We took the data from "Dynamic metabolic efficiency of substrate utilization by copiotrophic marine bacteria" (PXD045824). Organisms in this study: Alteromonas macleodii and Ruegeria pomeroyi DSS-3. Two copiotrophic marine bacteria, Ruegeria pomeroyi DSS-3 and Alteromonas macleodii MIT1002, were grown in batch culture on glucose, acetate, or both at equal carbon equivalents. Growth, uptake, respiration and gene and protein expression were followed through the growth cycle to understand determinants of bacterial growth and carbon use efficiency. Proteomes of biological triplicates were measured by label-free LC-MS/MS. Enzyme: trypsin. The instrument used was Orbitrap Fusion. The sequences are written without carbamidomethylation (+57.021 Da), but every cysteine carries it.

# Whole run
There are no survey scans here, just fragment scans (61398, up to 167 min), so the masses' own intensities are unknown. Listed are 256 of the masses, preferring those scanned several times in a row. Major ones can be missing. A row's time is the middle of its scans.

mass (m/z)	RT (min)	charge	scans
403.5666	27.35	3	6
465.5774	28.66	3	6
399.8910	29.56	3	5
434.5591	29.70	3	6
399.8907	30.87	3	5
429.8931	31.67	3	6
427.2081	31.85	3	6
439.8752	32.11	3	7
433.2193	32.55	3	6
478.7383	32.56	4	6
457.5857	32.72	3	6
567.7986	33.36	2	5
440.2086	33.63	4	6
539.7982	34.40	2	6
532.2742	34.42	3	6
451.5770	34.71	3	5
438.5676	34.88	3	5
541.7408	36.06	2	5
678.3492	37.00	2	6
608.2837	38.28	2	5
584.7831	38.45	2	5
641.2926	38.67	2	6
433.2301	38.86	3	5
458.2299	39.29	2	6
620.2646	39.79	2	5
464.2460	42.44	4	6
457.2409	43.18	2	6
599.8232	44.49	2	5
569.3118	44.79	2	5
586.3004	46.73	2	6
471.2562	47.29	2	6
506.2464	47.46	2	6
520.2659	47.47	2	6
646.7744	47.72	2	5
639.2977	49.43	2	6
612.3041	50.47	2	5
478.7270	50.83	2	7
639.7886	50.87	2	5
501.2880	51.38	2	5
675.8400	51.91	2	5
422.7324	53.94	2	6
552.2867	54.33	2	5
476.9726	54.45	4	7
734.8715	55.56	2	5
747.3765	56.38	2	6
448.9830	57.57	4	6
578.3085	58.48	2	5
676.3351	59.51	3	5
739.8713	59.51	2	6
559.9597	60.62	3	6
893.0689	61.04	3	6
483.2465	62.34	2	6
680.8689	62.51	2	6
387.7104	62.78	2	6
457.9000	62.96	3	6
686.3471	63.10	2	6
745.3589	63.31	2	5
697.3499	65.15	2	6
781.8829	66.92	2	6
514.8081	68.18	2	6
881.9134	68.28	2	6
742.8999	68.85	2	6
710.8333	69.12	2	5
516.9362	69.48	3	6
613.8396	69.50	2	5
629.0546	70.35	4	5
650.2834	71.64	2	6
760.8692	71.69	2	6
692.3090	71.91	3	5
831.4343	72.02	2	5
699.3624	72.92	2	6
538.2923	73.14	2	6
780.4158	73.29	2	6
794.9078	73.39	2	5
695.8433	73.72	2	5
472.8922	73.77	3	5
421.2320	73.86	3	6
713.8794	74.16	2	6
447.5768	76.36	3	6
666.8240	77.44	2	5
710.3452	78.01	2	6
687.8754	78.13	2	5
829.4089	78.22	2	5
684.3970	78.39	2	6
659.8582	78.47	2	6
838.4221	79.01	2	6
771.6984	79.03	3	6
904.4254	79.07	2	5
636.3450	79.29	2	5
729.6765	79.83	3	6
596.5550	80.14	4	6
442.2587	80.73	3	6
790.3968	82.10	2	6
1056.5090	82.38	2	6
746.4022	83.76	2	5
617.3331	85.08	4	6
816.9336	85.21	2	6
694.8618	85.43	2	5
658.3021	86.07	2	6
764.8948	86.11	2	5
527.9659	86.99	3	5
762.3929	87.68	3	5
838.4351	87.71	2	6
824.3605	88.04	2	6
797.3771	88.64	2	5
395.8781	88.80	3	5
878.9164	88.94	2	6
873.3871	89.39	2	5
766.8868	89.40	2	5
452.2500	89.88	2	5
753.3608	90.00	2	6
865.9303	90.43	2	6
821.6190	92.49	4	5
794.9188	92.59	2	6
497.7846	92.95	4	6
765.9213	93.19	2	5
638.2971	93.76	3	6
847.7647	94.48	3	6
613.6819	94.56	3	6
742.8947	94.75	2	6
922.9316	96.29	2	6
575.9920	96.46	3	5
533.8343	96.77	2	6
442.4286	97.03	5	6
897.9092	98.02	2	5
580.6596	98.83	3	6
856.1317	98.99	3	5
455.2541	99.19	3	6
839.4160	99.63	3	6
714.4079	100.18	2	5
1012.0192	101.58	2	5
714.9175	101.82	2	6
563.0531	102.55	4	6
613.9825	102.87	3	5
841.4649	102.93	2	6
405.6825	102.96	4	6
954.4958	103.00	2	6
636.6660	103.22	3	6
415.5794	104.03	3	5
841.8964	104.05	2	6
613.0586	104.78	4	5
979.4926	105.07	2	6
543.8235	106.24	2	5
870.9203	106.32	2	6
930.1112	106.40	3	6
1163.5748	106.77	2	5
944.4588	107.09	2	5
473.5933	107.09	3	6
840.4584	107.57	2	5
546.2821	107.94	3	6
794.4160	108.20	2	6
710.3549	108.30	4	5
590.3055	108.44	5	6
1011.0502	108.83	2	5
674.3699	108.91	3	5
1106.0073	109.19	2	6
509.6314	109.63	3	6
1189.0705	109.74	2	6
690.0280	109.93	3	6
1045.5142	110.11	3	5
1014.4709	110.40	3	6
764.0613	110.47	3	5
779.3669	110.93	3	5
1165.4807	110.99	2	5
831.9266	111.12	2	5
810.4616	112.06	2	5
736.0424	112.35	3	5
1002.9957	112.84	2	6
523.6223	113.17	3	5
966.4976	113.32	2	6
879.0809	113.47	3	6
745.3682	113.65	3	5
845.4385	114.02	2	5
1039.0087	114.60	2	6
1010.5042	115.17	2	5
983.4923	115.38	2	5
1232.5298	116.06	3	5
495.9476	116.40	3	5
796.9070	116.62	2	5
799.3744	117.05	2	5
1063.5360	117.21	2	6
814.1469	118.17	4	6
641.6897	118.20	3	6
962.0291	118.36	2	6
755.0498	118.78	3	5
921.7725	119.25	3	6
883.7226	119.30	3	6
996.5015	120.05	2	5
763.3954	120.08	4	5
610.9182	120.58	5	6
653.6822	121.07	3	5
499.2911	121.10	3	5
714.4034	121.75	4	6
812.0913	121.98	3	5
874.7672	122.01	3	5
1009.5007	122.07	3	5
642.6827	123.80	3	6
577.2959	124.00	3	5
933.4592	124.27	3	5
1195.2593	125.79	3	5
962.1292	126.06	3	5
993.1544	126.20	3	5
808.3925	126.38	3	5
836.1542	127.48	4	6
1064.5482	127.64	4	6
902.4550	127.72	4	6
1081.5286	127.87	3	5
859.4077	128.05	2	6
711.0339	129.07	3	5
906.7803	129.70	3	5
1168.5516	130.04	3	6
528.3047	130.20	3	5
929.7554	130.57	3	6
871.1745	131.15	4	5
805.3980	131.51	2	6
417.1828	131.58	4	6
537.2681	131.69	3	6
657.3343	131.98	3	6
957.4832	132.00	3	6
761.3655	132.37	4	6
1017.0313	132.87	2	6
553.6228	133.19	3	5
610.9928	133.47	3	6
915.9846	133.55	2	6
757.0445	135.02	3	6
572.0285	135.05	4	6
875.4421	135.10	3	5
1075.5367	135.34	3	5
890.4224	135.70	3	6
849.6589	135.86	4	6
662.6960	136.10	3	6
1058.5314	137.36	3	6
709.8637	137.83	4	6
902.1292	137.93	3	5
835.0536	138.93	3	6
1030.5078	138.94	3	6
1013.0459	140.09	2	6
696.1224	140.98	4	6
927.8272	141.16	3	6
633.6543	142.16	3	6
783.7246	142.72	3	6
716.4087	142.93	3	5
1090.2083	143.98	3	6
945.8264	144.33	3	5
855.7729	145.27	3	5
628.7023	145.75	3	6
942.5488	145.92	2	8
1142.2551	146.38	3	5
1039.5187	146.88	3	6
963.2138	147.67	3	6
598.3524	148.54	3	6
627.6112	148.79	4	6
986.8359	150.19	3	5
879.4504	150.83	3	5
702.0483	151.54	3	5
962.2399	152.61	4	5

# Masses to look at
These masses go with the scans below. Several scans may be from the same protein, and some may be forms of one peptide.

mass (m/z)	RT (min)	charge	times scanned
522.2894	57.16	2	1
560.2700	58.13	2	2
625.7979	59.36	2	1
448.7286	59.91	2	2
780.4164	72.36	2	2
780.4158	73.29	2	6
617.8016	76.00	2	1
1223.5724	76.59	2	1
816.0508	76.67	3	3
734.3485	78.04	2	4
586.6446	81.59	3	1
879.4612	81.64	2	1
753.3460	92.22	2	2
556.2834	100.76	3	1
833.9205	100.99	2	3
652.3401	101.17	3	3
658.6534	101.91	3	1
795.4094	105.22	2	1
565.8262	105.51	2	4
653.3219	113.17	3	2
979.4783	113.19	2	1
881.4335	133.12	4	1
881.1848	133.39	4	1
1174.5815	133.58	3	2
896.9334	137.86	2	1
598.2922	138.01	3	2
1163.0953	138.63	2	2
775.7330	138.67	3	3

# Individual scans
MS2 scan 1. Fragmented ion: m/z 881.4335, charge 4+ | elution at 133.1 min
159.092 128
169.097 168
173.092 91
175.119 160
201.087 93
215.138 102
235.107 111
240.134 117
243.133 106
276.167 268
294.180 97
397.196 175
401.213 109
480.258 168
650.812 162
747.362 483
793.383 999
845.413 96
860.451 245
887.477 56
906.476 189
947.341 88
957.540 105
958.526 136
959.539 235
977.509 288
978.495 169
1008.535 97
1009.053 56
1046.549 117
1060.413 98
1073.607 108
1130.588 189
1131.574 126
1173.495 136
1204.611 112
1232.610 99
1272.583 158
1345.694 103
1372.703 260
Best candidate: TAYEAMSAVLGGTQSLHTNALDEAIALPTDFSAR at M+1 (0.40); TAYEAMSAVLGGTQSLHTN(deam)ALDEAIALPTDFSAR (0.15)
Deamidation and a 13C precursor both add about 1 Da.
Source protein: Methylmalonyl-CoA mutase (SPO1105, Q5LUE9), if the peptide is right
Ions assigned (top candidate): y1 175.119, y4 480.258, y7 793.383, y7^2 397.196, y8 906.476, y9 977.509, b2 173.092

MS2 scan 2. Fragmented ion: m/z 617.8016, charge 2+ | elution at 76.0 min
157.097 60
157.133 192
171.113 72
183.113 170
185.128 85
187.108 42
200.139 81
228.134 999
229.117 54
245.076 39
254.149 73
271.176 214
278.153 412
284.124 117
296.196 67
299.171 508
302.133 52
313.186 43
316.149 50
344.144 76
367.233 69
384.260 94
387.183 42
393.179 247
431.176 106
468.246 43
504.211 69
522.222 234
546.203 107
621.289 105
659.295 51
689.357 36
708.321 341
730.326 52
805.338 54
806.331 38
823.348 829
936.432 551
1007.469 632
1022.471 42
Best candidate: AGVAIDSVEDMK (0.99)
Source protein: Methylmalonyl-CoA mutase (SPO1105, Q5LUE9)
Ions assigned: y2 278.153, y3 393.179, y4 522.222, y5 621.289, y6 708.321, y7 823.348, y8 936.432, y9 1007.469, b3 228.134, b4 299.171, y4-18 504.211, y7-18 805.338, a3 200.139, a4 271.176, int(GV) 157.097, int(AI-28) 157.133, int(VA) 171.113, int(AI) 185.128, int(SV) 187.108, int(ID) 229.117, int(ED) 245.076, int(DSV-18) 284.124, int(DSV) 302.133, int(IDS) 316.149, int(VED) 344.144, int(AIDS) 387.183, int(DSVE) 431.176

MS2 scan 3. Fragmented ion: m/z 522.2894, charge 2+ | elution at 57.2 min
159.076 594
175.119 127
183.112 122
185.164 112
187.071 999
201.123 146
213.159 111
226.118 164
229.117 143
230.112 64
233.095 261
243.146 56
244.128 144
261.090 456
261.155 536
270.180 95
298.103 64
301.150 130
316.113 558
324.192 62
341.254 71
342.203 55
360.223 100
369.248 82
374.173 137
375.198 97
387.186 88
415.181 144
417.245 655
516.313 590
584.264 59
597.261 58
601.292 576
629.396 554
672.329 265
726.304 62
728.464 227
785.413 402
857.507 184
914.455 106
Best candidate: GEEVIVGVNK (0.99)
Source protein: Methylmalonyl-CoA mutase (SPO1105, Q5LUE9)
Ions assigned: y2 261.155, y3 360.223, y4 417.245, y5 516.313, y6 629.396, y7 728.464, y8 857.507, b2 187.071, b3 316.113, b4 415.181, y2-18 243.146, y2-17 244.128, b3-18 298.103, a2 159.076, a4 387.186, int(VI-28) 185.164, int(EV-28) 201.123, int(VI) 213.159, int(EV) 229.117, int(IVG) 270.180, int(EVI-18) 324.192, int(EVI) 342.203, int(VIVG) 369.248
Likely interfering peptide: MELAPEAER, 2+, precursor 523.25. Ions: y1 175.119, b2 261.090, b3 374.173, y3 375.198, y5 601.292, y6 672.329, y7 785.413, y8 914.455

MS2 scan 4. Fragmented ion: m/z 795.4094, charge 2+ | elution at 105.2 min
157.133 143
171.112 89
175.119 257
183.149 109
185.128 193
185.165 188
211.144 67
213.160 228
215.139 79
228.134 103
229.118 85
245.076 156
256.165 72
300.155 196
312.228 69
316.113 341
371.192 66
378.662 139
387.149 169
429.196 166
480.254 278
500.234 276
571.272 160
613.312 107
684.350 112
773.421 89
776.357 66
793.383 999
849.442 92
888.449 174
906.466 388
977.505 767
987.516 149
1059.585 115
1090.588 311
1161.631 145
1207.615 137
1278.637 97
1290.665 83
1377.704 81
Best candidate: ALDEAIALPTDFSAR (0.99)
Source protein: Methylmalonyl-CoA mutase (SPO1105, Q5LUE9)
Ions assigned: y1 175.119, y4 480.254, y7 793.383, y8 906.466, y9 977.505, y10 1090.588, y11 1161.631, y12 1290.665, b2 185.128, b3 300.155, b4 429.196, b5 500.234, b6 613.312, b7 684.350, y7-17 776.357, y8-18 888.449, a2 157.133, int(LP-28) 183.149, int(LP) 211.144, int(LD) 229.118, int(DE) 245.076, int(AIA) 256.165, int(DEA) 316.113

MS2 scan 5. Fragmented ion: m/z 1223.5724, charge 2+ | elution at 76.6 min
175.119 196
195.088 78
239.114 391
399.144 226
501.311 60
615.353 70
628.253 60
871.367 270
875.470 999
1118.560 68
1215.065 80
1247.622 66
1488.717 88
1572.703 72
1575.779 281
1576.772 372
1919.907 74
Best candidate: THCQTSGVSLQEQDPYNNVIR (0.99)
Source protein: Methylmalonyl-CoA mutase (SPO1105, Q5LUE9)
Ions assigned: y1 175.119, y4 501.311, y5 615.353, y7 875.470, y9 1118.560, y10 1247.622, y12 1488.717, y13 1575.779, b2 239.114, b3 399.144, b5 628.253, b8 871.367, prec-17^2 1215.065, y13 isotope 1576.772

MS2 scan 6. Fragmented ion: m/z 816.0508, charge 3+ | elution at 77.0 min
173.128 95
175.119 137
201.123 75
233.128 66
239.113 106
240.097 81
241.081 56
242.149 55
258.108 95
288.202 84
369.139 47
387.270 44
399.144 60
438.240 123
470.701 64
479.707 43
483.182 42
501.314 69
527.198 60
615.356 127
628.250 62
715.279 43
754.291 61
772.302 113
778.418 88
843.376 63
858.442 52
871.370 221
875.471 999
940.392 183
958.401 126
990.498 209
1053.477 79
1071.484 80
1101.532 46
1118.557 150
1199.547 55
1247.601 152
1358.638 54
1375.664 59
Same neutral mass as scan 5, at another charge and at about the same time. Shared peaks include scan 5's b5, b8, y1, y4, y5, y7, y9 and y10.
Best candidate: THCQTSGVSLQEQDPYNNVIR (0.99)
Source protein: Methylmalonyl-CoA mutase (SPO1105, Q5LUE9)
Ions assigned: y1 175.119, y2 288.202, y3 387.270, y4 501.314, y5 615.356, y6 778.418, y7 875.471, y7^2 438.240, y8 990.498, y9 1118.557, y10 1247.601, y11 1375.664, b2 239.113, b3 399.144, b4 527.198, b5 628.250, b6 715.279, b7 772.302, b8 871.370, b9 958.401, b9^2 479.707, b10 1071.484, b11 1199.547, y7-17 858.442, y9-17 1101.532, y11-17 1358.638, b7-18 754.291, b9-18 940.392, b9-18^2 470.701, b10-18 1053.477, a8 843.376, int(SL-28) 173.128, int(SL) 201.123, int(QE-18) 240.097, int(LQ) 242.149, int(QE) 258.108

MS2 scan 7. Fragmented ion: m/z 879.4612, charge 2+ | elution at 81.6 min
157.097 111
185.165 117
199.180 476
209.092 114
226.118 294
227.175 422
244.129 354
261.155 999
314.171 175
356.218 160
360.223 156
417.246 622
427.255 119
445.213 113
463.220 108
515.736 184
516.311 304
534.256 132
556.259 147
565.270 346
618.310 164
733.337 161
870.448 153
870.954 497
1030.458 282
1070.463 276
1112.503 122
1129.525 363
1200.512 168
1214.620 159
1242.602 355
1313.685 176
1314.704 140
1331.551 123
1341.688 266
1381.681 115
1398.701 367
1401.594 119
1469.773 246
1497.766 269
Against scan 3, the neutral mass is about 714.34 Da heavier. Recurring here: scan 3's y2, y3, y4 and y5. Moved by the same mass: scan 3's b3 to 1030.458 (b9 here), b4 to 1129.525 (b10 here).
Best candidate: QAMIDRGEEVIVGVNK (0.90)
Source protein: Methylmalonyl-CoA mutase (SPO1105, Q5LUE9)
Ions assigned: y2 261.155, y3 360.223, y4 417.246, y5 516.311, y12 1314.704, b9 1030.458, b9^2 515.736, b10 1129.525, b10^2 565.270, b11 1242.602, b12 1341.688, b13 1398.701, b14 1497.766, y2-17 244.129, b10-17 1112.503, b10-18^2 556.259, b13-17 1381.681, a11 1214.620, a12 1313.685, a14 1469.773, prec-18^2 870.448, prec-17^2 870.954, int(VG) 157.097
Likely interfering peptide: ILEAMESSYDADDVAK, 2+, precursor 878.90. Ions: b2 227.175, b3 356.218, b4 427.255, y6 618.310, y7 733.337, y10 1070.463

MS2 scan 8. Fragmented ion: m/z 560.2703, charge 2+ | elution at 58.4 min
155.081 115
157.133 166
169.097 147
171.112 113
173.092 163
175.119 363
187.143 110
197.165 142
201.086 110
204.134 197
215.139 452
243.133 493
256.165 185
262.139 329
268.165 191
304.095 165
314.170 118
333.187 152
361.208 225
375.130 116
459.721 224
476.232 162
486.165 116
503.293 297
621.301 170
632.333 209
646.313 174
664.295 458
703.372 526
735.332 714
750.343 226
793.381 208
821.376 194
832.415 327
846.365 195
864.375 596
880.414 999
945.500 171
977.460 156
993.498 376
Best candidate: AAIEAGMDVDK (0.99)
Source protein: Methylmalonyl-CoA mutase (SPO1105, Q5LUE9)
Ions assigned: y2 262.139, y3 361.208, y4 476.232, y6 664.295, y7 735.332, y8 864.375, y9 977.460, b3 256.165, y8-18 846.365, int(GMD) 304.095, int(AIE) 314.170, int(AGMD) 375.130
Likely interfering peptide: ATLEAEGIGTR, 2+, precursor 559.29. Ions: b2 173.092, y1 175.119, y3 333.187, y5 503.293, y6 632.333, y7 703.372, y8 832.415, y9 945.500

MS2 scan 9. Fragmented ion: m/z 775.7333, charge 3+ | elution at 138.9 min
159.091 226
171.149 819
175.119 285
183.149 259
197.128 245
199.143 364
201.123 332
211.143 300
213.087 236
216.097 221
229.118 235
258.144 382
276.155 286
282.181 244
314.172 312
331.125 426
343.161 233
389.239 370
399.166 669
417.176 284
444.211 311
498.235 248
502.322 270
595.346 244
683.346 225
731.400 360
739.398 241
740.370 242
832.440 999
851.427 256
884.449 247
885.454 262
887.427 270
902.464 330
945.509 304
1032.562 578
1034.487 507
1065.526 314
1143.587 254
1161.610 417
Best candidate: VVDPLAGSYYVESLTNDLIEK (0.99)
Source protein: Methylmalonyl-CoA mutase (SPO1105, Q5LUE9)
Ions assigned: y2 276.155, y3 389.239, y4 502.322, y6 731.400, y7 832.440, y9 1032.562, y10 1161.610, b2 199.143, b3 314.172, b6 595.346, b8 739.398, b9 902.464, b10 1065.526, y2-18 258.144, y10-18 1143.587, b9-18 884.449, a2 171.149, int(PL-28) 183.149, int(SL) 201.123, int(PL) 211.143, int(DP) 213.087, int(TN) 216.097, int(VE) 229.118, int(PLA) 282.181, int(TND) 331.125, int(NDL) 343.161, int(LTND) 444.211, b9-18 isotope 885.454

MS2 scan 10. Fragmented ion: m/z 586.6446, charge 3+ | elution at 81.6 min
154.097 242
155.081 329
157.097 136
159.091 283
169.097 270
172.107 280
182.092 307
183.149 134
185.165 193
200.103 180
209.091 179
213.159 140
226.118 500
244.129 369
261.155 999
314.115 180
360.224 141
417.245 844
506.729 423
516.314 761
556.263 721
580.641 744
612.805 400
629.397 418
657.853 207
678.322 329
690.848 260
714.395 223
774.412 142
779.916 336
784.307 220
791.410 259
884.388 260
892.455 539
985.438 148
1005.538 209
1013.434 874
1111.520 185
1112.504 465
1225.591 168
The same neutral mass as scan 7, at another charge and at about the same time. Recurring here: that scan's y2, y3, y4 and y5.
Best candidate: QAMIDRGEEVIVGVNK (0.99)
Source protein: Methylmalonyl-CoA mutase (SPO1105, Q5LUE9)
Ions assigned: y2 261.155, y3 360.224, y4 417.245, y5 516.314, y6 629.397, y12^2 657.853, y13^2 714.395, y14^2 779.916, b2 200.103, y2-17 244.129, b2-18 182.092, b3-17 314.115, b8-17 884.388, b9-17 1013.434, b9-18^2 506.729, b10-18 1111.520, b10-17 1112.504, b10-18^2 556.263, b11-17 1225.591, b11-18^2 612.805, b13-18^2 690.848, a2 172.107, prec-18^3 580.641, int(VG) 157.097, int(VI-28) 185.165, int(VI) 213.159

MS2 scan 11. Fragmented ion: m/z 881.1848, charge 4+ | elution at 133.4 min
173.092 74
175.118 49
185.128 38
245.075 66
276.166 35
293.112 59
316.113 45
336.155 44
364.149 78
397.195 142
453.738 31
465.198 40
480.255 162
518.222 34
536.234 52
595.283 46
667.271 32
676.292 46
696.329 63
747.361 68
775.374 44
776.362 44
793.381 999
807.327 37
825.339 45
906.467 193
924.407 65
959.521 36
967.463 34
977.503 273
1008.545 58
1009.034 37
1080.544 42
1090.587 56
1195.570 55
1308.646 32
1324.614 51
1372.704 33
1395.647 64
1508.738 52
Compared with scan 4, the neutral mass is about 1931.91 Da heavier. Shared peaks include scan 4's y1, y4, y7, y8, y9 and y10.
Best candidate: TAYEAMSAVLGGTQSLHTNALDEAIALPTDFSAR (0.90)
Source protein: Methylmalonyl-CoA mutase (SPO1105, Q5LUE9)
Ions assigned: y1 175.118, y4 480.255, y5 595.283, y6 696.329, y7 793.381, y7^2 397.195, y8 906.467, y8^2 453.738, y9 977.503, y10 1090.587, b2 173.092, b3 336.155, b4 465.198, b5 536.234, b6 667.271, b8 825.339, b9 924.407, y7-18 775.374, y7-17 776.362, b5-18 518.222, b8-18 807.327, int(AL) 185.128, int(DE) 245.075, int(YE) 293.112, int(DEA) 316.113, int(AYE) 364.149

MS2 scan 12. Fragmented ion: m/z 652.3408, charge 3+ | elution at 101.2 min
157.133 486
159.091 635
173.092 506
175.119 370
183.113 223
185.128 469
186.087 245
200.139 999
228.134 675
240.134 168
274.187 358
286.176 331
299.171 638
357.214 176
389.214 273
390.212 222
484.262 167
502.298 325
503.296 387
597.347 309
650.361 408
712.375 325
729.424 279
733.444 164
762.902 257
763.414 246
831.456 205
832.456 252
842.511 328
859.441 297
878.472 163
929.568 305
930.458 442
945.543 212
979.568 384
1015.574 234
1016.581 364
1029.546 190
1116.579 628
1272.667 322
Best candidate: NLAAGQQGVSVAFDLATHR (0.99)
Source protein: Methylmalonyl-CoA mutase (SPO1105, Q5LUE9)
Ions assigned: y1 175.119, y4 484.262, y5 597.347, y6 712.375, y7 859.441, y9 1029.546, y10 1116.579, y12 1272.667, b2 228.134, b3 299.171, a2 200.139
Likely interfering peptide: TAIALDTILNQK, 2+, precursor 650.88. Ions: b2 173.092, b3 286.176, b4 357.214, y3 389.214, y4 502.298, y7 831.456, y9 1015.574

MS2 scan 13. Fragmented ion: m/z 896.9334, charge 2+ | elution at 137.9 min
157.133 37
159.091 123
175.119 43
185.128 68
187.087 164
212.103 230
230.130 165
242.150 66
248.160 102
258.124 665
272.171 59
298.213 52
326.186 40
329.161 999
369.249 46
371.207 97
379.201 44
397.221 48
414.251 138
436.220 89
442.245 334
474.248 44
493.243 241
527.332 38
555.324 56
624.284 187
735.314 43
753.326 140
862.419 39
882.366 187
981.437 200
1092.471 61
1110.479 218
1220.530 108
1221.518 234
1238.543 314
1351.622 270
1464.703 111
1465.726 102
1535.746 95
Best candidate: AWALIQEVEEMGGMTK (0.99)
Source protein: Methylmalonyl-CoA mutase (SPO1105, Q5LUE9)
Ions assigned: y2 248.160, y3 379.201, y4 436.220, y5 493.243, y6 624.284, y7 753.326, y8 882.366, y9 981.437, y10 1110.479, y11 1238.543, y12 1351.622, y13 1464.703, y14 1535.746, b2 258.124, b3 329.161, b4 442.245, b5 555.324, y7-18 735.314, y10-18 1092.471, y11-18 1220.530, y11-17 1221.518, a2 230.130, a4 414.251, a5 527.332, int(AL-28) 157.133, int(AL) 185.128, int(IQ) 242.150, int(ALI) 298.213, int(WAL) 371.207, W immonium 159.091

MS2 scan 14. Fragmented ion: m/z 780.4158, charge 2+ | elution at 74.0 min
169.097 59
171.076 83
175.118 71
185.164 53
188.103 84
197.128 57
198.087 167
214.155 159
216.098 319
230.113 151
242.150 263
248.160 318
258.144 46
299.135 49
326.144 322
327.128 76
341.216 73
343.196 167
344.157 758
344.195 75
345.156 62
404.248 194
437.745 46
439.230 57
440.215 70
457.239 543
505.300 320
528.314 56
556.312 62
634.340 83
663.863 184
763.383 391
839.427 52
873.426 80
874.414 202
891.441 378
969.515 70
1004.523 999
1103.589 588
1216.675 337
Best candidate: NTQLVLQEETGVTK (0.99)
Source protein: Methylmalonyl-CoA mutase (SPO1105, Q5LUE9)
Ions assigned: y2 248.160, y4 404.248, y5 505.300, y6 634.340, y7 763.383, y8 891.441, y9 1004.523, y10 1103.589, y11 1216.675, b2 216.098, b3 344.157, b4 457.239, b5 556.312, y8-18 873.426, y8-17 874.414, y12-18^2 663.863, b2-18 198.087, b3-18 326.144, b3-17 327.128, b4-18 439.230, b4-17 440.215, a2 188.103, a5 528.314, int(QL-28) 214.155, int(TQ) 230.113, int(QL) 242.150, int(TGV) 258.144, int(QLV) 341.216, int(TQL) 343.196

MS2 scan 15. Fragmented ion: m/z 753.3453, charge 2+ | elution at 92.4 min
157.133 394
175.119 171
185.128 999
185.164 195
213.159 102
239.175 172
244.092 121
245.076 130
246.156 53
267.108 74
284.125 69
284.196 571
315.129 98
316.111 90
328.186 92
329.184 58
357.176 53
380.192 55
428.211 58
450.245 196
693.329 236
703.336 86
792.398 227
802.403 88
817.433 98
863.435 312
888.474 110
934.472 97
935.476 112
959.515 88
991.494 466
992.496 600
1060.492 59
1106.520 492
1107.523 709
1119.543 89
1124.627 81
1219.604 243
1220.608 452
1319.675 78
Best candidate: DEAACAAALDELTR (0.90)
Source protein: Methylmalonyl-CoA mutase (SPO1105, Q5LUE9)
Ions assigned: y1 175.119, y7 817.433, y8 888.474, y9 959.515, y10 1119.543, b2 245.076, b3 316.111
Likely interfering peptide: ALVIDGAAVNEGFAR, 2+, precursor 751.90. Ions: b2 185.128, y2 246.156, b3 284.196, y4 450.245, y6 693.329, y7 792.398, y8 863.435, y9 934.472, y10 991.494, y11 1106.520, y12 1219.604

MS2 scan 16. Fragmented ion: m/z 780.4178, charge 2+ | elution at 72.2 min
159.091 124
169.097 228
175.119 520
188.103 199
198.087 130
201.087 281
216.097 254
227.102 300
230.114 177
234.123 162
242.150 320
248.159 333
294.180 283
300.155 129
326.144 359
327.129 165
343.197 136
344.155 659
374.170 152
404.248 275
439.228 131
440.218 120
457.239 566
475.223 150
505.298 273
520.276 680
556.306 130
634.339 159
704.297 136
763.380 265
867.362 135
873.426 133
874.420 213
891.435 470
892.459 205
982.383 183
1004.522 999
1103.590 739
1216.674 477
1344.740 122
The same precursor as scan 14, but 2 min earlier. Shared peaks include that scan's y4, y5, y6, y7, y8, y9, y10 and y11.
Best candidate: NTQLVLQEETGVTK (0.99)
Source protein: Methylmalonyl-CoA mutase (SPO1105, Q5LUE9)
Ions assigned: y2 248.159, y4 404.248, y5 505.298, y6 634.339, y7 763.380, y8 891.435, y9 1004.522, y10 1103.590, y11 1216.674, y12 1344.740, b2 216.097, b3 344.155, b4 457.239, b5 556.306, y8-18 873.426, y8-17 874.420, b2-18 198.087, b3-18 326.144, b3-17 327.129, b4-18 439.228, a2 188.103, int(TQ) 230.114, int(QL) 242.150, int(TQL) 343.197

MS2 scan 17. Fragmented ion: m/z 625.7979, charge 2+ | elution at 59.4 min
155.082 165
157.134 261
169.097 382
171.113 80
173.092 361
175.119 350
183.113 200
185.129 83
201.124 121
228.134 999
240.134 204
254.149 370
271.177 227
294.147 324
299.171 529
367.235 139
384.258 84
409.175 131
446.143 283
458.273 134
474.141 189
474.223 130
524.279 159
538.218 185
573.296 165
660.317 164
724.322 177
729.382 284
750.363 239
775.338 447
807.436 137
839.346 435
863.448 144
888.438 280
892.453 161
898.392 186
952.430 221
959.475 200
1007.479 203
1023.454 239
Compared with scan 2, this peptide measures about 15.99 Da heavier. Recurring here: scan 2's b3 and b4. Moved by the same mass: that scan's y2 to 294.147, y3 to 409.175, y4 to 538.218, y6 to 724.322, y7 to 839.346.
Best candidate: AGVAIDSVEDM(ox)K (0.99)
Source protein: Methylmalonyl-CoA mutase (SPO1105, Q5LUE9)
Ions assigned: y2 294.147, y3 409.175, y4 538.218, y6 724.322, y7 839.346, y8 952.430, y9 1023.454, b3 228.134, b4 299.171, y4-64 474.223, y6-64 660.317, a4 271.177

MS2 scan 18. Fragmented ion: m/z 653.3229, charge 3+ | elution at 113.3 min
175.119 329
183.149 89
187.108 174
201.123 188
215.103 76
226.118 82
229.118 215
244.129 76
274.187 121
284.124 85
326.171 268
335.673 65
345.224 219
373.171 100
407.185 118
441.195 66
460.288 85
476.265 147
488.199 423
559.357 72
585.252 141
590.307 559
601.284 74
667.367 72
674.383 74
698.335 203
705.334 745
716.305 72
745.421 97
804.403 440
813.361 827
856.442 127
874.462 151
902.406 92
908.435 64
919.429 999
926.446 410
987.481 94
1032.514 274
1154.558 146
Best candidate: DKEDPIDILDVDNMAVR (0.99)
Source protein: Methylmalonyl-CoA mutase (SPO1105, Q5LUE9)
Ions assigned: y1 175.119, y2 274.187, y3 345.224, y4 476.265, y5 590.307, y6 705.334, y7 804.403, y8 919.429, y9 1032.514, b2 244.129, b3 373.171, b4 488.199, b5 585.252, b6 698.335, b7 813.361, b7^2 407.185, b8 926.446, b10 1154.558, y8-17 902.406, b2-18 226.118, b5-18^2 284.124, b8-18 908.435, int(DV-28) 187.108, int(ID-28) 201.123, int(DV) 215.103, int(ID) 229.118, int(DPI) 326.171, int(DPID) 441.195, int(PIDILD) 667.367

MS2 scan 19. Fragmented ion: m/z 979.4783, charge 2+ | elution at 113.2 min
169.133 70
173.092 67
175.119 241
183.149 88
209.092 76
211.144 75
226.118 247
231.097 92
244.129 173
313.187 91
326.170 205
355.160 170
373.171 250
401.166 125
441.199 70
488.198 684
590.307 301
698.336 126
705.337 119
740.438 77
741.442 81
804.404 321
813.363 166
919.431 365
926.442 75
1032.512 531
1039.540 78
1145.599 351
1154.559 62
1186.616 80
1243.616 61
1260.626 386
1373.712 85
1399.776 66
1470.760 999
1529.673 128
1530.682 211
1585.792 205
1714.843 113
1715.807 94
Same neutral mass as scan 18, in a different charge state and at about the same time. Shared peaks include scan 18's b8, b10, y1, y5, y6, y7, y8 and y9.
Best candidate: DKEDPIDILDVDNMAVR (0.99)
Source protein: Methylmalonyl-CoA mutase (SPO1105, Q5LUE9)
Ions assigned: y1 175.119, y5 590.307, y6 705.337, y7 804.404, y8 919.431, y9 1032.512, y10 1145.599, y11 1260.626, y12 1373.712, y13 1470.760, y14 1585.792, y15 1714.843, b2 244.129, b3 373.171, b4 488.198, b6 698.336, b7 813.363, b8 926.442, b9 1039.540, b10 1154.559, b2-18 226.118, b3-18 355.160, int(PI-28) 183.149, int(PI) 211.144, int(DPI) 326.170, int(DPID) 441.199

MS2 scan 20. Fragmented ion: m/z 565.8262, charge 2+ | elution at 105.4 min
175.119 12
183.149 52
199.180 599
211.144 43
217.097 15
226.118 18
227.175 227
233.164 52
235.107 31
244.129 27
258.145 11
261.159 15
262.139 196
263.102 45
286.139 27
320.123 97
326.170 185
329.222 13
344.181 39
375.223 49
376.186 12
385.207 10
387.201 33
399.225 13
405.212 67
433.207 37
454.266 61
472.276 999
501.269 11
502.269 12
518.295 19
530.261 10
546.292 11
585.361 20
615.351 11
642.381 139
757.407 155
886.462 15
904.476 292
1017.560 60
Best candidate: ILFDGIPLDK (0.99)
Source protein: Methylmalonyl-CoA mutase (SPO1105, Q5LUE9)
Ions assigned: y2 262.139, y3 375.223, y4 472.276, y5 585.361, y6 642.381, y7 757.407, y8 904.476, y9 1017.560, b2 227.175, b5 546.292, y2-18 244.129, y4-18 454.266, y8-18 886.462, a2 199.180, a5 518.295, int(IP-28) 183.149, int(IP) 211.144, int(LF-28) 233.164, int(FD-28) 235.107, int(LF) 261.159, int(FD) 263.102, int(DGI) 286.139, int(FDG) 320.123, int(PLD) 326.170, int(LFD) 376.186, int(LFDG) 433.207

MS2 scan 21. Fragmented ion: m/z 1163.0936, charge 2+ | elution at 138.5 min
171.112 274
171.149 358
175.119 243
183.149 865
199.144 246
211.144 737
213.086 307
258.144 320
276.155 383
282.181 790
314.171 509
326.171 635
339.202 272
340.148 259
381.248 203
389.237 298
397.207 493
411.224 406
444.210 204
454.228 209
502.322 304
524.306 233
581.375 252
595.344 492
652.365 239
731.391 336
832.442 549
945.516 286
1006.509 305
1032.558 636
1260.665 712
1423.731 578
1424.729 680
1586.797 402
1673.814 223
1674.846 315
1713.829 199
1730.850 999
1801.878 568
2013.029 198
The same neutral mass as scan 9, at another charge and at about the same time. Shared peaks include that scan's b3, b6, y2, y3, y4, y6, y7 and y9.
Best candidate: VVDPLAGSYYVESLTNDLIEK (0.99)
Source protein: Methylmalonyl-CoA mutase (SPO1105, Q5LUE9)
Ions assigned: y2 276.155, y3 389.237, y4 502.322, y6 731.391, y7 832.442, y8 945.516, y9 1032.558, y11 1260.665, y12 1423.731, y13 1586.797, y14 1673.814, y15 1730.850, y16 1801.878, y18^2 1006.509, b2 199.144, b3 314.171, b4 411.224, b5 524.306, b6 595.344, b7 652.365, y2-18 258.144, y15-17 1713.829, a2 171.149, int(PL-28) 183.149, int(PL) 211.144, int(DP) 213.086, int(PLA) 282.181, int(DPL) 326.171, int(PLAG) 339.202, int(DPLA) 397.207, int(LTND) 444.210, y12 isotope 1424.729

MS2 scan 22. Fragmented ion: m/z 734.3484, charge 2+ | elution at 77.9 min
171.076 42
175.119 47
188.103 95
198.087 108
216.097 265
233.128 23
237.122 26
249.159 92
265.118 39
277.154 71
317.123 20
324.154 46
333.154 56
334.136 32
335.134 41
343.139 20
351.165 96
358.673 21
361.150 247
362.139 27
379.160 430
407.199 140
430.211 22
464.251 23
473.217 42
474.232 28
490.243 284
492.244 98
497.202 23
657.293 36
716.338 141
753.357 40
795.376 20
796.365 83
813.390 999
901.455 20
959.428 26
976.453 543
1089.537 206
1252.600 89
Best candidate: NTYIYPPEPSMR (0.99)
Source protein: Methylmalonyl-CoA mutase (SPO1105, Q5LUE9)
Ions assigned: y1 175.119, y4 490.243, y6 716.338, y6^2 358.673, y7 813.390, y7^2 407.199, y8 976.453, y9 1089.537, y10 1252.600, b2 216.097, b3 379.160, b4 492.244, y4-17 473.217, y7-18 795.376, y7-17 796.365, y8-17 959.428, b2-18 198.087, b3-18 361.150, b4-18 474.232, a2 188.103, a3 351.165, a4 464.251, int(TY-28) 237.122, int(YI-28) 249.159, int(TY) 265.118, int(YI) 277.154, int(PPE) 324.154

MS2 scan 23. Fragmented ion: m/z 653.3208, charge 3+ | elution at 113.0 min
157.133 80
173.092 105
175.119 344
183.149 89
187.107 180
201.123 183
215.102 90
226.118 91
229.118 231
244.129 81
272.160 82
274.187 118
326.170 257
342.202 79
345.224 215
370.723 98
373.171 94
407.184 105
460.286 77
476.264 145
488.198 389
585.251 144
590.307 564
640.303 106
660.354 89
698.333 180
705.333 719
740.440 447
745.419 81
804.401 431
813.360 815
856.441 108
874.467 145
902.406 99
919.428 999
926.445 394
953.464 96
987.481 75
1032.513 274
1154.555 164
Same neutral mass as scan 19, in a different charge state and at about the same time. Shared peaks include that scan's b8, b10, y1, y5, y6, y7, y8 and y9.
Best candidate: DKEDPIDILDVDNMAVR (0.99)
Source protein: Methylmalonyl-CoA mutase (SPO1105, Q5LUE9)
Ions assigned: y1 175.119, y2 274.187, y3 345.224, y4 476.264, y5 590.307, y6 705.333, y7 804.401, y8 919.428, y9 1032.513, b2 244.129, b3 373.171, b4 488.198, b5 585.251, b6 698.333, b7 813.360, b7^2 407.184, b8 926.445, b10 1154.555, y8-17 902.406, b2-18 226.118, int(DV-28) 187.107, int(ID-28) 201.123, int(DV) 215.102, int(ID) 229.118, int(DPI) 326.170, int(IDI) 342.202

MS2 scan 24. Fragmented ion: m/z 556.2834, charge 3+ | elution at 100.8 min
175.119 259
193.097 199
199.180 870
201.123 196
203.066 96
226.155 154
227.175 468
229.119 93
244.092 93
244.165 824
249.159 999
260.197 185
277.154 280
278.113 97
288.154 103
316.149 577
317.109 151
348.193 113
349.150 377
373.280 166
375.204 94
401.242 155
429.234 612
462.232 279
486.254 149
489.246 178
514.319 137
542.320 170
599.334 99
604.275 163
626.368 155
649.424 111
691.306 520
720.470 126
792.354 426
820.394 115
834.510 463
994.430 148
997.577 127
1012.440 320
Best candidate: IISDIIGYTSDNMPK (0.99)
Source protein: Methylmalonyl-CoA mutase (SPO1105, Q5LUE9)
Ions assigned: y2 244.165, y3 375.204, y4 489.246, y5 604.275, y6 691.306, y7 792.354, y9 1012.440, b2 227.175, b4 429.234, b5 542.320, y2-18 226.155, y9-18 994.430, a2 199.180, a5 514.319, int(IS) 201.123, int(SD) 203.066, int(DI) 229.119, int(ISD) 316.149, int(SDN) 317.109
Likely interfering peptide: LYNAYLILK, 2+, precursor 555.83. Ions: y2 260.197, b2 277.154, y3 373.280, b4 462.232, y5 649.424, y7 834.510, y8 997.577

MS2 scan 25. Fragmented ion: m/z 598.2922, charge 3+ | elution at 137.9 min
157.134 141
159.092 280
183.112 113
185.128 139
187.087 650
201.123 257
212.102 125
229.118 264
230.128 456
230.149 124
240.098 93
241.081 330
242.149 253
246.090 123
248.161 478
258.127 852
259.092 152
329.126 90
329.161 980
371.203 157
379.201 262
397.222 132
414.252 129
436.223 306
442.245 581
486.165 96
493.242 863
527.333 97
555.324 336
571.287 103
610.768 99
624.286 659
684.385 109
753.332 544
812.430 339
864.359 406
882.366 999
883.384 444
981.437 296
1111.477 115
The same neutral mass as scan 13, in a different charge state and at about the same time. Recurring here: scan 13's y2, y3, y4, y5, y6, y7, y8 and y9.
Best candidate: AWALIQEVEEMGGMTK (0.99)
Source protein: Methylmalonyl-CoA mutase (SPO1105, Q5LUE9)
Ions assigned: y2 248.161, y3 379.201, y4 436.223, y5 493.242, y6 624.286, y7 753.332, y8 882.366, y9 981.437, b2 258.127, b3 329.161, b4 442.245, b5 555.324, b7 812.430, y2-18 230.149, y8-18 864.359, y11-18^2 610.768, a2 230.128, a4 414.252, a5 527.333, int(AL-28) 157.134, int(AL) 185.128, int(EV-28) 201.123, int(EV) 229.118, int(EE-18) 241.081, int(IQ) 242.149, int(MGG) 246.090, int(EE) 259.092, W immonium 159.092

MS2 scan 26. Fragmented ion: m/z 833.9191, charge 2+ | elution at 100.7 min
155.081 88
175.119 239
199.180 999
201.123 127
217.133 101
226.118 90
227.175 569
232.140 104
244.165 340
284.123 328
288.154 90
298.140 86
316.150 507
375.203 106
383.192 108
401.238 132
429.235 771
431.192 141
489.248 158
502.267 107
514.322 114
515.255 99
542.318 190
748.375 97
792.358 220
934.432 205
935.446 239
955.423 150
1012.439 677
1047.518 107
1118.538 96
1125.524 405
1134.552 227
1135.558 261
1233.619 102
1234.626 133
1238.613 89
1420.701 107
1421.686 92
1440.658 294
Same neutral mass as scan 24, at another charge and at about the same time. Shared peaks include scan 24's b2, b4, b5, y2, y3, y4, y7 and y9.
Best candidate: IISDIIGYTSDNMPK (0.99)
Source protein: Methylmalonyl-CoA mutase (SPO1105, Q5LUE9)
Ions assigned: y2 244.165, y3 375.203, y4 489.248, y7 792.358, y8 955.423, y9 1012.439, y10 1125.524, y11 1238.613, y13 1440.658, b2 227.175, b4 429.235, b5 542.318, a2 199.180, a4 401.238, a5 514.322, int(IS) 201.123, int(ISD-18) 298.140, int(ISD) 316.150
Likely interfering peptide: FPGEVSLGEGTMNLGR, 2+, precursor 832.41. Ions: y1 175.119, y2 232.140, b4 431.192, y7 748.375, y10 1047.518, y11 1134.552, y12 1233.619

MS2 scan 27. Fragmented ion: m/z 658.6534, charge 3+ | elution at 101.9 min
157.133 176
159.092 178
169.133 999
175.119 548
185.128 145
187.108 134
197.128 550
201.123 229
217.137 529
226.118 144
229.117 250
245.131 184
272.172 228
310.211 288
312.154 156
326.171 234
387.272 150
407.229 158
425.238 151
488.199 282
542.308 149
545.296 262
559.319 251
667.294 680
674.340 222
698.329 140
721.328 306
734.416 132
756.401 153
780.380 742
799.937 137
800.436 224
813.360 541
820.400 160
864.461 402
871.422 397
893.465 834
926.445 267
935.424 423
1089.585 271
Relative to scan 18, this peptide measures about 15.99 Da heavier. Recurring here: scan 18's b4, b6, b7, b8 and y1. Moved by the same mass: that scan's y6 to 721.328, y7 to 820.400, y8 to 935.424.
Best candidate: DKEDPIDILDVDNM(ox)AVR (0.99)
Source protein: Methylmalonyl-CoA mutase (SPO1105, Q5LUE9)
Ions assigned: y1 175.119, y6 721.328, y7 820.400, y8 935.424, b4 488.199, b6 698.329, b7 813.360, b8 926.445, y5-64 542.308, y7-64 756.401, y8-64 871.422, b2-18 226.118
Likely interfering peptide: IDPVILGCFQR, 2+, precursor 659.35. Ions: b2 229.117, b3 326.171, b4 425.238, y5 667.294, y6 780.380, y7 893.465, y9 1089.585

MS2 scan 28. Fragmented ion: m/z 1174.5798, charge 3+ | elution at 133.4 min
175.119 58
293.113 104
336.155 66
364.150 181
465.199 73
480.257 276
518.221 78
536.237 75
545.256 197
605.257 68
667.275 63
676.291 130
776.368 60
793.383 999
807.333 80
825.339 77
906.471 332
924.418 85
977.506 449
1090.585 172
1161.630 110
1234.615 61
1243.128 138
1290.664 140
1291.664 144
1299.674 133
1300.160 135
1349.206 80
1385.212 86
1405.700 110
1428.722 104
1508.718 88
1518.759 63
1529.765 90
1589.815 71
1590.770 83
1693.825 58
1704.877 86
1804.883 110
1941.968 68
The same neutral mass as scan 11, in a different charge state and at about the same time. Recurring here: scan 11's b8, b9, y1, y4, y7, y8, y9 and y10.
Best candidate: TAYEAMSAVLGGTQSLHTNALDEAIALPTDFSAR (0.99)
Source protein: Methylmalonyl-CoA mutase (SPO1105, Q5LUE9)
Ions assigned: y1 175.119, y4 480.257, y7 793.383, y8 906.471, y9 977.506, y10 1090.585, y11 1161.630, y12 1290.664, y13 1405.700, y14 1518.759, y15 1589.815, y17 1804.883, y18 1941.968, y24^2 1243.128, y25^2 1299.674, y26^2 1349.206, b3 336.155, b4 465.199, b5 536.237, b6 667.275, b8 825.339, b9 924.418, y7-17 776.368, y24-17^2 1234.615, b5-18 518.221, b8-18 807.333, int(YE) 293.113, int(AYE) 364.150, y12 isotope 1291.664

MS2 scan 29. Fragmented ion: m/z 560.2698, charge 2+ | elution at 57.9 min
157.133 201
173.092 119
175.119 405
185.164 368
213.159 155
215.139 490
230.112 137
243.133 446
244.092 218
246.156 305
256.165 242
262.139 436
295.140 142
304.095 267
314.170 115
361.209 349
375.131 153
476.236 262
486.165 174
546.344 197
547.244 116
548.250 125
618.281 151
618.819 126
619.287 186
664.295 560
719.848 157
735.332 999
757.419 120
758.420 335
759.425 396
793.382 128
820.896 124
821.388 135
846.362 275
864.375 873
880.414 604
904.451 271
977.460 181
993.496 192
Same precursor as scan 8 and at about the same time. Shared peaks include that scan's b3, y2, y3, y4, y6, y7, y8 and y9.
Best candidate: AAIEAGMDVDK (0.99)
Source protein: Methylmalonyl-CoA mutase (SPO1105, Q5LUE9)
Ions assigned: y2 262.139, y3 361.209, y4 476.236, y6 664.295, y7 735.332, y8 864.375, y9 977.460, b3 256.165, y8-18 846.362, int(GMD) 304.095, int(AIE) 314.170, int(AGMD) 375.131

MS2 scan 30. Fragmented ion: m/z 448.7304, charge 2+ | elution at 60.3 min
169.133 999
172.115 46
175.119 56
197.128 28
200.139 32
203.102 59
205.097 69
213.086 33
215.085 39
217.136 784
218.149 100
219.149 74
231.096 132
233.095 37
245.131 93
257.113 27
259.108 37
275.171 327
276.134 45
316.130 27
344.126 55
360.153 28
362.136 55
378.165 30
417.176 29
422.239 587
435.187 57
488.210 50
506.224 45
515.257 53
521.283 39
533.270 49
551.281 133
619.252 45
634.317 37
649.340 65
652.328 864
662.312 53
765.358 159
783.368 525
Best candidate: IMTEFGAK (0.99)
Source protein: Methylmalonyl-CoA mutase (SPO1105, Q5LUE9)
Ions assigned: y2 218.149, y3 275.171, y4 422.239, y5 551.281, y6 652.328, y7 783.368, b2 245.131, y2-18 200.139, y5-18 533.270, y6-18 634.317, y7-18 765.358, a2 217.136, int(TE-28) 203.102, int(FG) 205.097, int(TE-18) 213.086, int(MT-18) 215.085, int(TE) 231.096, int(MT) 233.095, int(FGA) 276.134, int(MTE-18) 344.126, int(TEF-18) 360.153, int(MTE) 362.136, int(TEF) 378.165, int(TEFG) 435.187

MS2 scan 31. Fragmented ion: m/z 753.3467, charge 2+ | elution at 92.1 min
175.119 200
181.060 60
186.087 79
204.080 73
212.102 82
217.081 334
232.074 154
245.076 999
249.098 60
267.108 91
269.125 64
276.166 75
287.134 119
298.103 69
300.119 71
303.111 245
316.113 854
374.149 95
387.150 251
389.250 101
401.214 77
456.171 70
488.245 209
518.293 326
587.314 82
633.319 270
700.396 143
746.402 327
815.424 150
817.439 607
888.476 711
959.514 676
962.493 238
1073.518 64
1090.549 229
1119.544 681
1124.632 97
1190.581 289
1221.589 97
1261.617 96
Same precursor as scan 15 and at about the same time. Recurring here: scan 15's b2, b3, y1, y7, y8, y9 and y10.
Best candidate: DEAACAAALDELTR (0.99)
Source protein: Methylmalonyl-CoA mutase (SPO1105, Q5LUE9)
Ions assigned: y1 175.119, y2 276.166, y3 389.250, y4 518.293, y5 633.319, y6 746.402, y7 817.439, y8 888.476, y9 959.514, y10 1119.544, y11 1190.581, y12 1261.617, b2 245.076, b3 316.113, b4 387.150, b3-18 298.103, a2 217.081, int(AC-28) 204.080, int(AC) 232.074, int(AAC) 303.111, int(AACA) 374.149

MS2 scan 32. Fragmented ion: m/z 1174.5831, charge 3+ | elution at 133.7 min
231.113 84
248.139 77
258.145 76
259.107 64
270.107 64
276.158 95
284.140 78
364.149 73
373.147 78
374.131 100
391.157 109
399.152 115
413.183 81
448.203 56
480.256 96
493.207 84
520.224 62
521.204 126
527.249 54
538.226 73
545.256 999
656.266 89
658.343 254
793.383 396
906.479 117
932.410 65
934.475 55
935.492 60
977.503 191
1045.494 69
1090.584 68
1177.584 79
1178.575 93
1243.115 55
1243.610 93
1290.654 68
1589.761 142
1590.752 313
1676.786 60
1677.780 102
The same precursor as scan 28 and at about the same time. Shared peaks include scan 28's y4, y7, y8, y9, y10, y12 and y24^2.
Best candidate: TAYEAMSAVLGGTQSLHTNALDEAIALPTDFSAR (0.60)
Source protein: Methylmalonyl-CoA mutase (SPO1105, Q5LUE9), if the peptide is right
Ions assigned: y4 480.256, y7 793.383, y8 906.479, y9 977.503, y10 1090.584, y12 1290.654, y24^2 1243.115, y22-17^2 1177.584, int(SAV) 258.145, int(AYE) 364.149, y24^2 isotope 1243.610
Likely interfering peptide: QFDFMSPWEGADYILPGDEK, 2+, precursor 1173.02. Ions: y4 448.203, b4 538.226, y5 545.256, y6 658.343, y15 1676.786

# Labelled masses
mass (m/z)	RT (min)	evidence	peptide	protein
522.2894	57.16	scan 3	GEEVIVGVNK	Methylmalonyl-CoA mutase (Q5LUE9)
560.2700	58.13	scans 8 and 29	AAIEAGMDVDK	Methylmalonyl-CoA mutase (Q5LUE9)
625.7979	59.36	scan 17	AGVAIDSVEDM(ox)K	Methylmalonyl-CoA mutase (Q5LUE9)
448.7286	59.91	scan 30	IMTEFGAK	Methylmalonyl-CoA mutase (Q5LUE9)
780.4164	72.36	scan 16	NTQLVLQEETGVTK	Methylmalonyl-CoA mutase (Q5LUE9)
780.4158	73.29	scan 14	NTQLVLQEETGVTK	Methylmalonyl-CoA mutase (Q5LUE9)
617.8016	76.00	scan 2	AGVAIDSVEDMK	Methylmalonyl-CoA mutase (Q5LUE9)
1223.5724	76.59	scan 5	THCQTSGVSLQEQDPYNNVIR	Methylmalonyl-CoA mutase (Q5LUE9)
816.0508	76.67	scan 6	THCQTSGVSLQEQDPYNNVIR	Methylmalonyl-CoA mutase (Q5LUE9)
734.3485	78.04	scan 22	NTYIYPPEPSMR	Methylmalonyl-CoA mutase (Q5LUE9)
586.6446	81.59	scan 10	QAMIDRGEEVIVGVNK	Methylmalonyl-CoA mutase (Q5LUE9)
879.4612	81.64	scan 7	QAMIDRGEEVIVGVNK	Methylmalonyl-CoA mutase (Q5LUE9)
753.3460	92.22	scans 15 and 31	DEAACAAALDELTR	Methylmalonyl-CoA mutase (Q5LUE9)
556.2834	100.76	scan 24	IISDIIGYTSDNMPK	Methylmalonyl-CoA mutase (Q5LUE9)
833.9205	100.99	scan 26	IISDIIGYTSDNMPK	Methylmalonyl-CoA mutase (Q5LUE9)
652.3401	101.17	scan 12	NLAAGQQGVSVAFDLATHR	Methylmalonyl-CoA mutase (Q5LUE9)
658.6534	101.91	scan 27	DKEDPIDILDVDNM(ox)AVR	Methylmalonyl-CoA mutase (Q5LUE9)
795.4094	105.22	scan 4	ALDEAIALPTDFSAR	Methylmalonyl-CoA mutase (Q5LUE9)
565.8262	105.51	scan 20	ILFDGIPLDK	Methylmalonyl-CoA mutase (Q5LUE9)
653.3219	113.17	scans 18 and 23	DKEDPIDILDVDNMAVR	Methylmalonyl-CoA mutase (Q5LUE9)
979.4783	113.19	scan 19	DKEDPIDILDVDNMAVR	Methylmalonyl-CoA mutase (Q5LUE9)
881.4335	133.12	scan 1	TAYEAMSAVLGGTQSLHTNALDEAIALPTDFSAR at M+1 (only a guess)	Methylmalonyl-CoA mutase (Q5LUE9), if the peptide is right
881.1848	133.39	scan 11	TAYEAMSAVLGGTQSLHTNALDEAIALPTDFSAR	Methylmalonyl-CoA mutase (Q5LUE9)
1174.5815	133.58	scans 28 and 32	TAYEAMSAVLGGTQSLHTNALDEAIALPTDFSAR	Methylmalonyl-CoA mutase (Q5LUE9)
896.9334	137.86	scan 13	AWALIQEVEEMGGMTK	Methylmalonyl-CoA mutase (Q5LUE9)
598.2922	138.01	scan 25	AWALIQEVEEMGGMTK	Methylmalonyl-CoA mutase (Q5LUE9)
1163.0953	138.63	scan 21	VVDPLAGSYYVESLTNDLIEK	Methylmalonyl-CoA mutase (Q5LUE9)
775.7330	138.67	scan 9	VVDPLAGSYYVESLTNDLIEK	Methylmalonyl-CoA mutase (Q5LUE9)

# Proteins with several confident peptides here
- Scans 2, 3, 4, 5, 6, 7, 8, 9, 10, 11, 12, 13, 14, 15, 16, 17, 18, 19, 20, 21, 22, 23, 24, 25, 26, 27, 28, 29, 30 and 31: 17 peptides of Methylmalonyl-CoA mutase (SPO1105, Q5LUE9). These scans cover residues 92-110, 126-147, 195-221, 256-266, 298-305, 314-368, 372-422, 441-456, 460-476 and 491-504 of its 709 residues. Scans 1 and 32 may belong here too.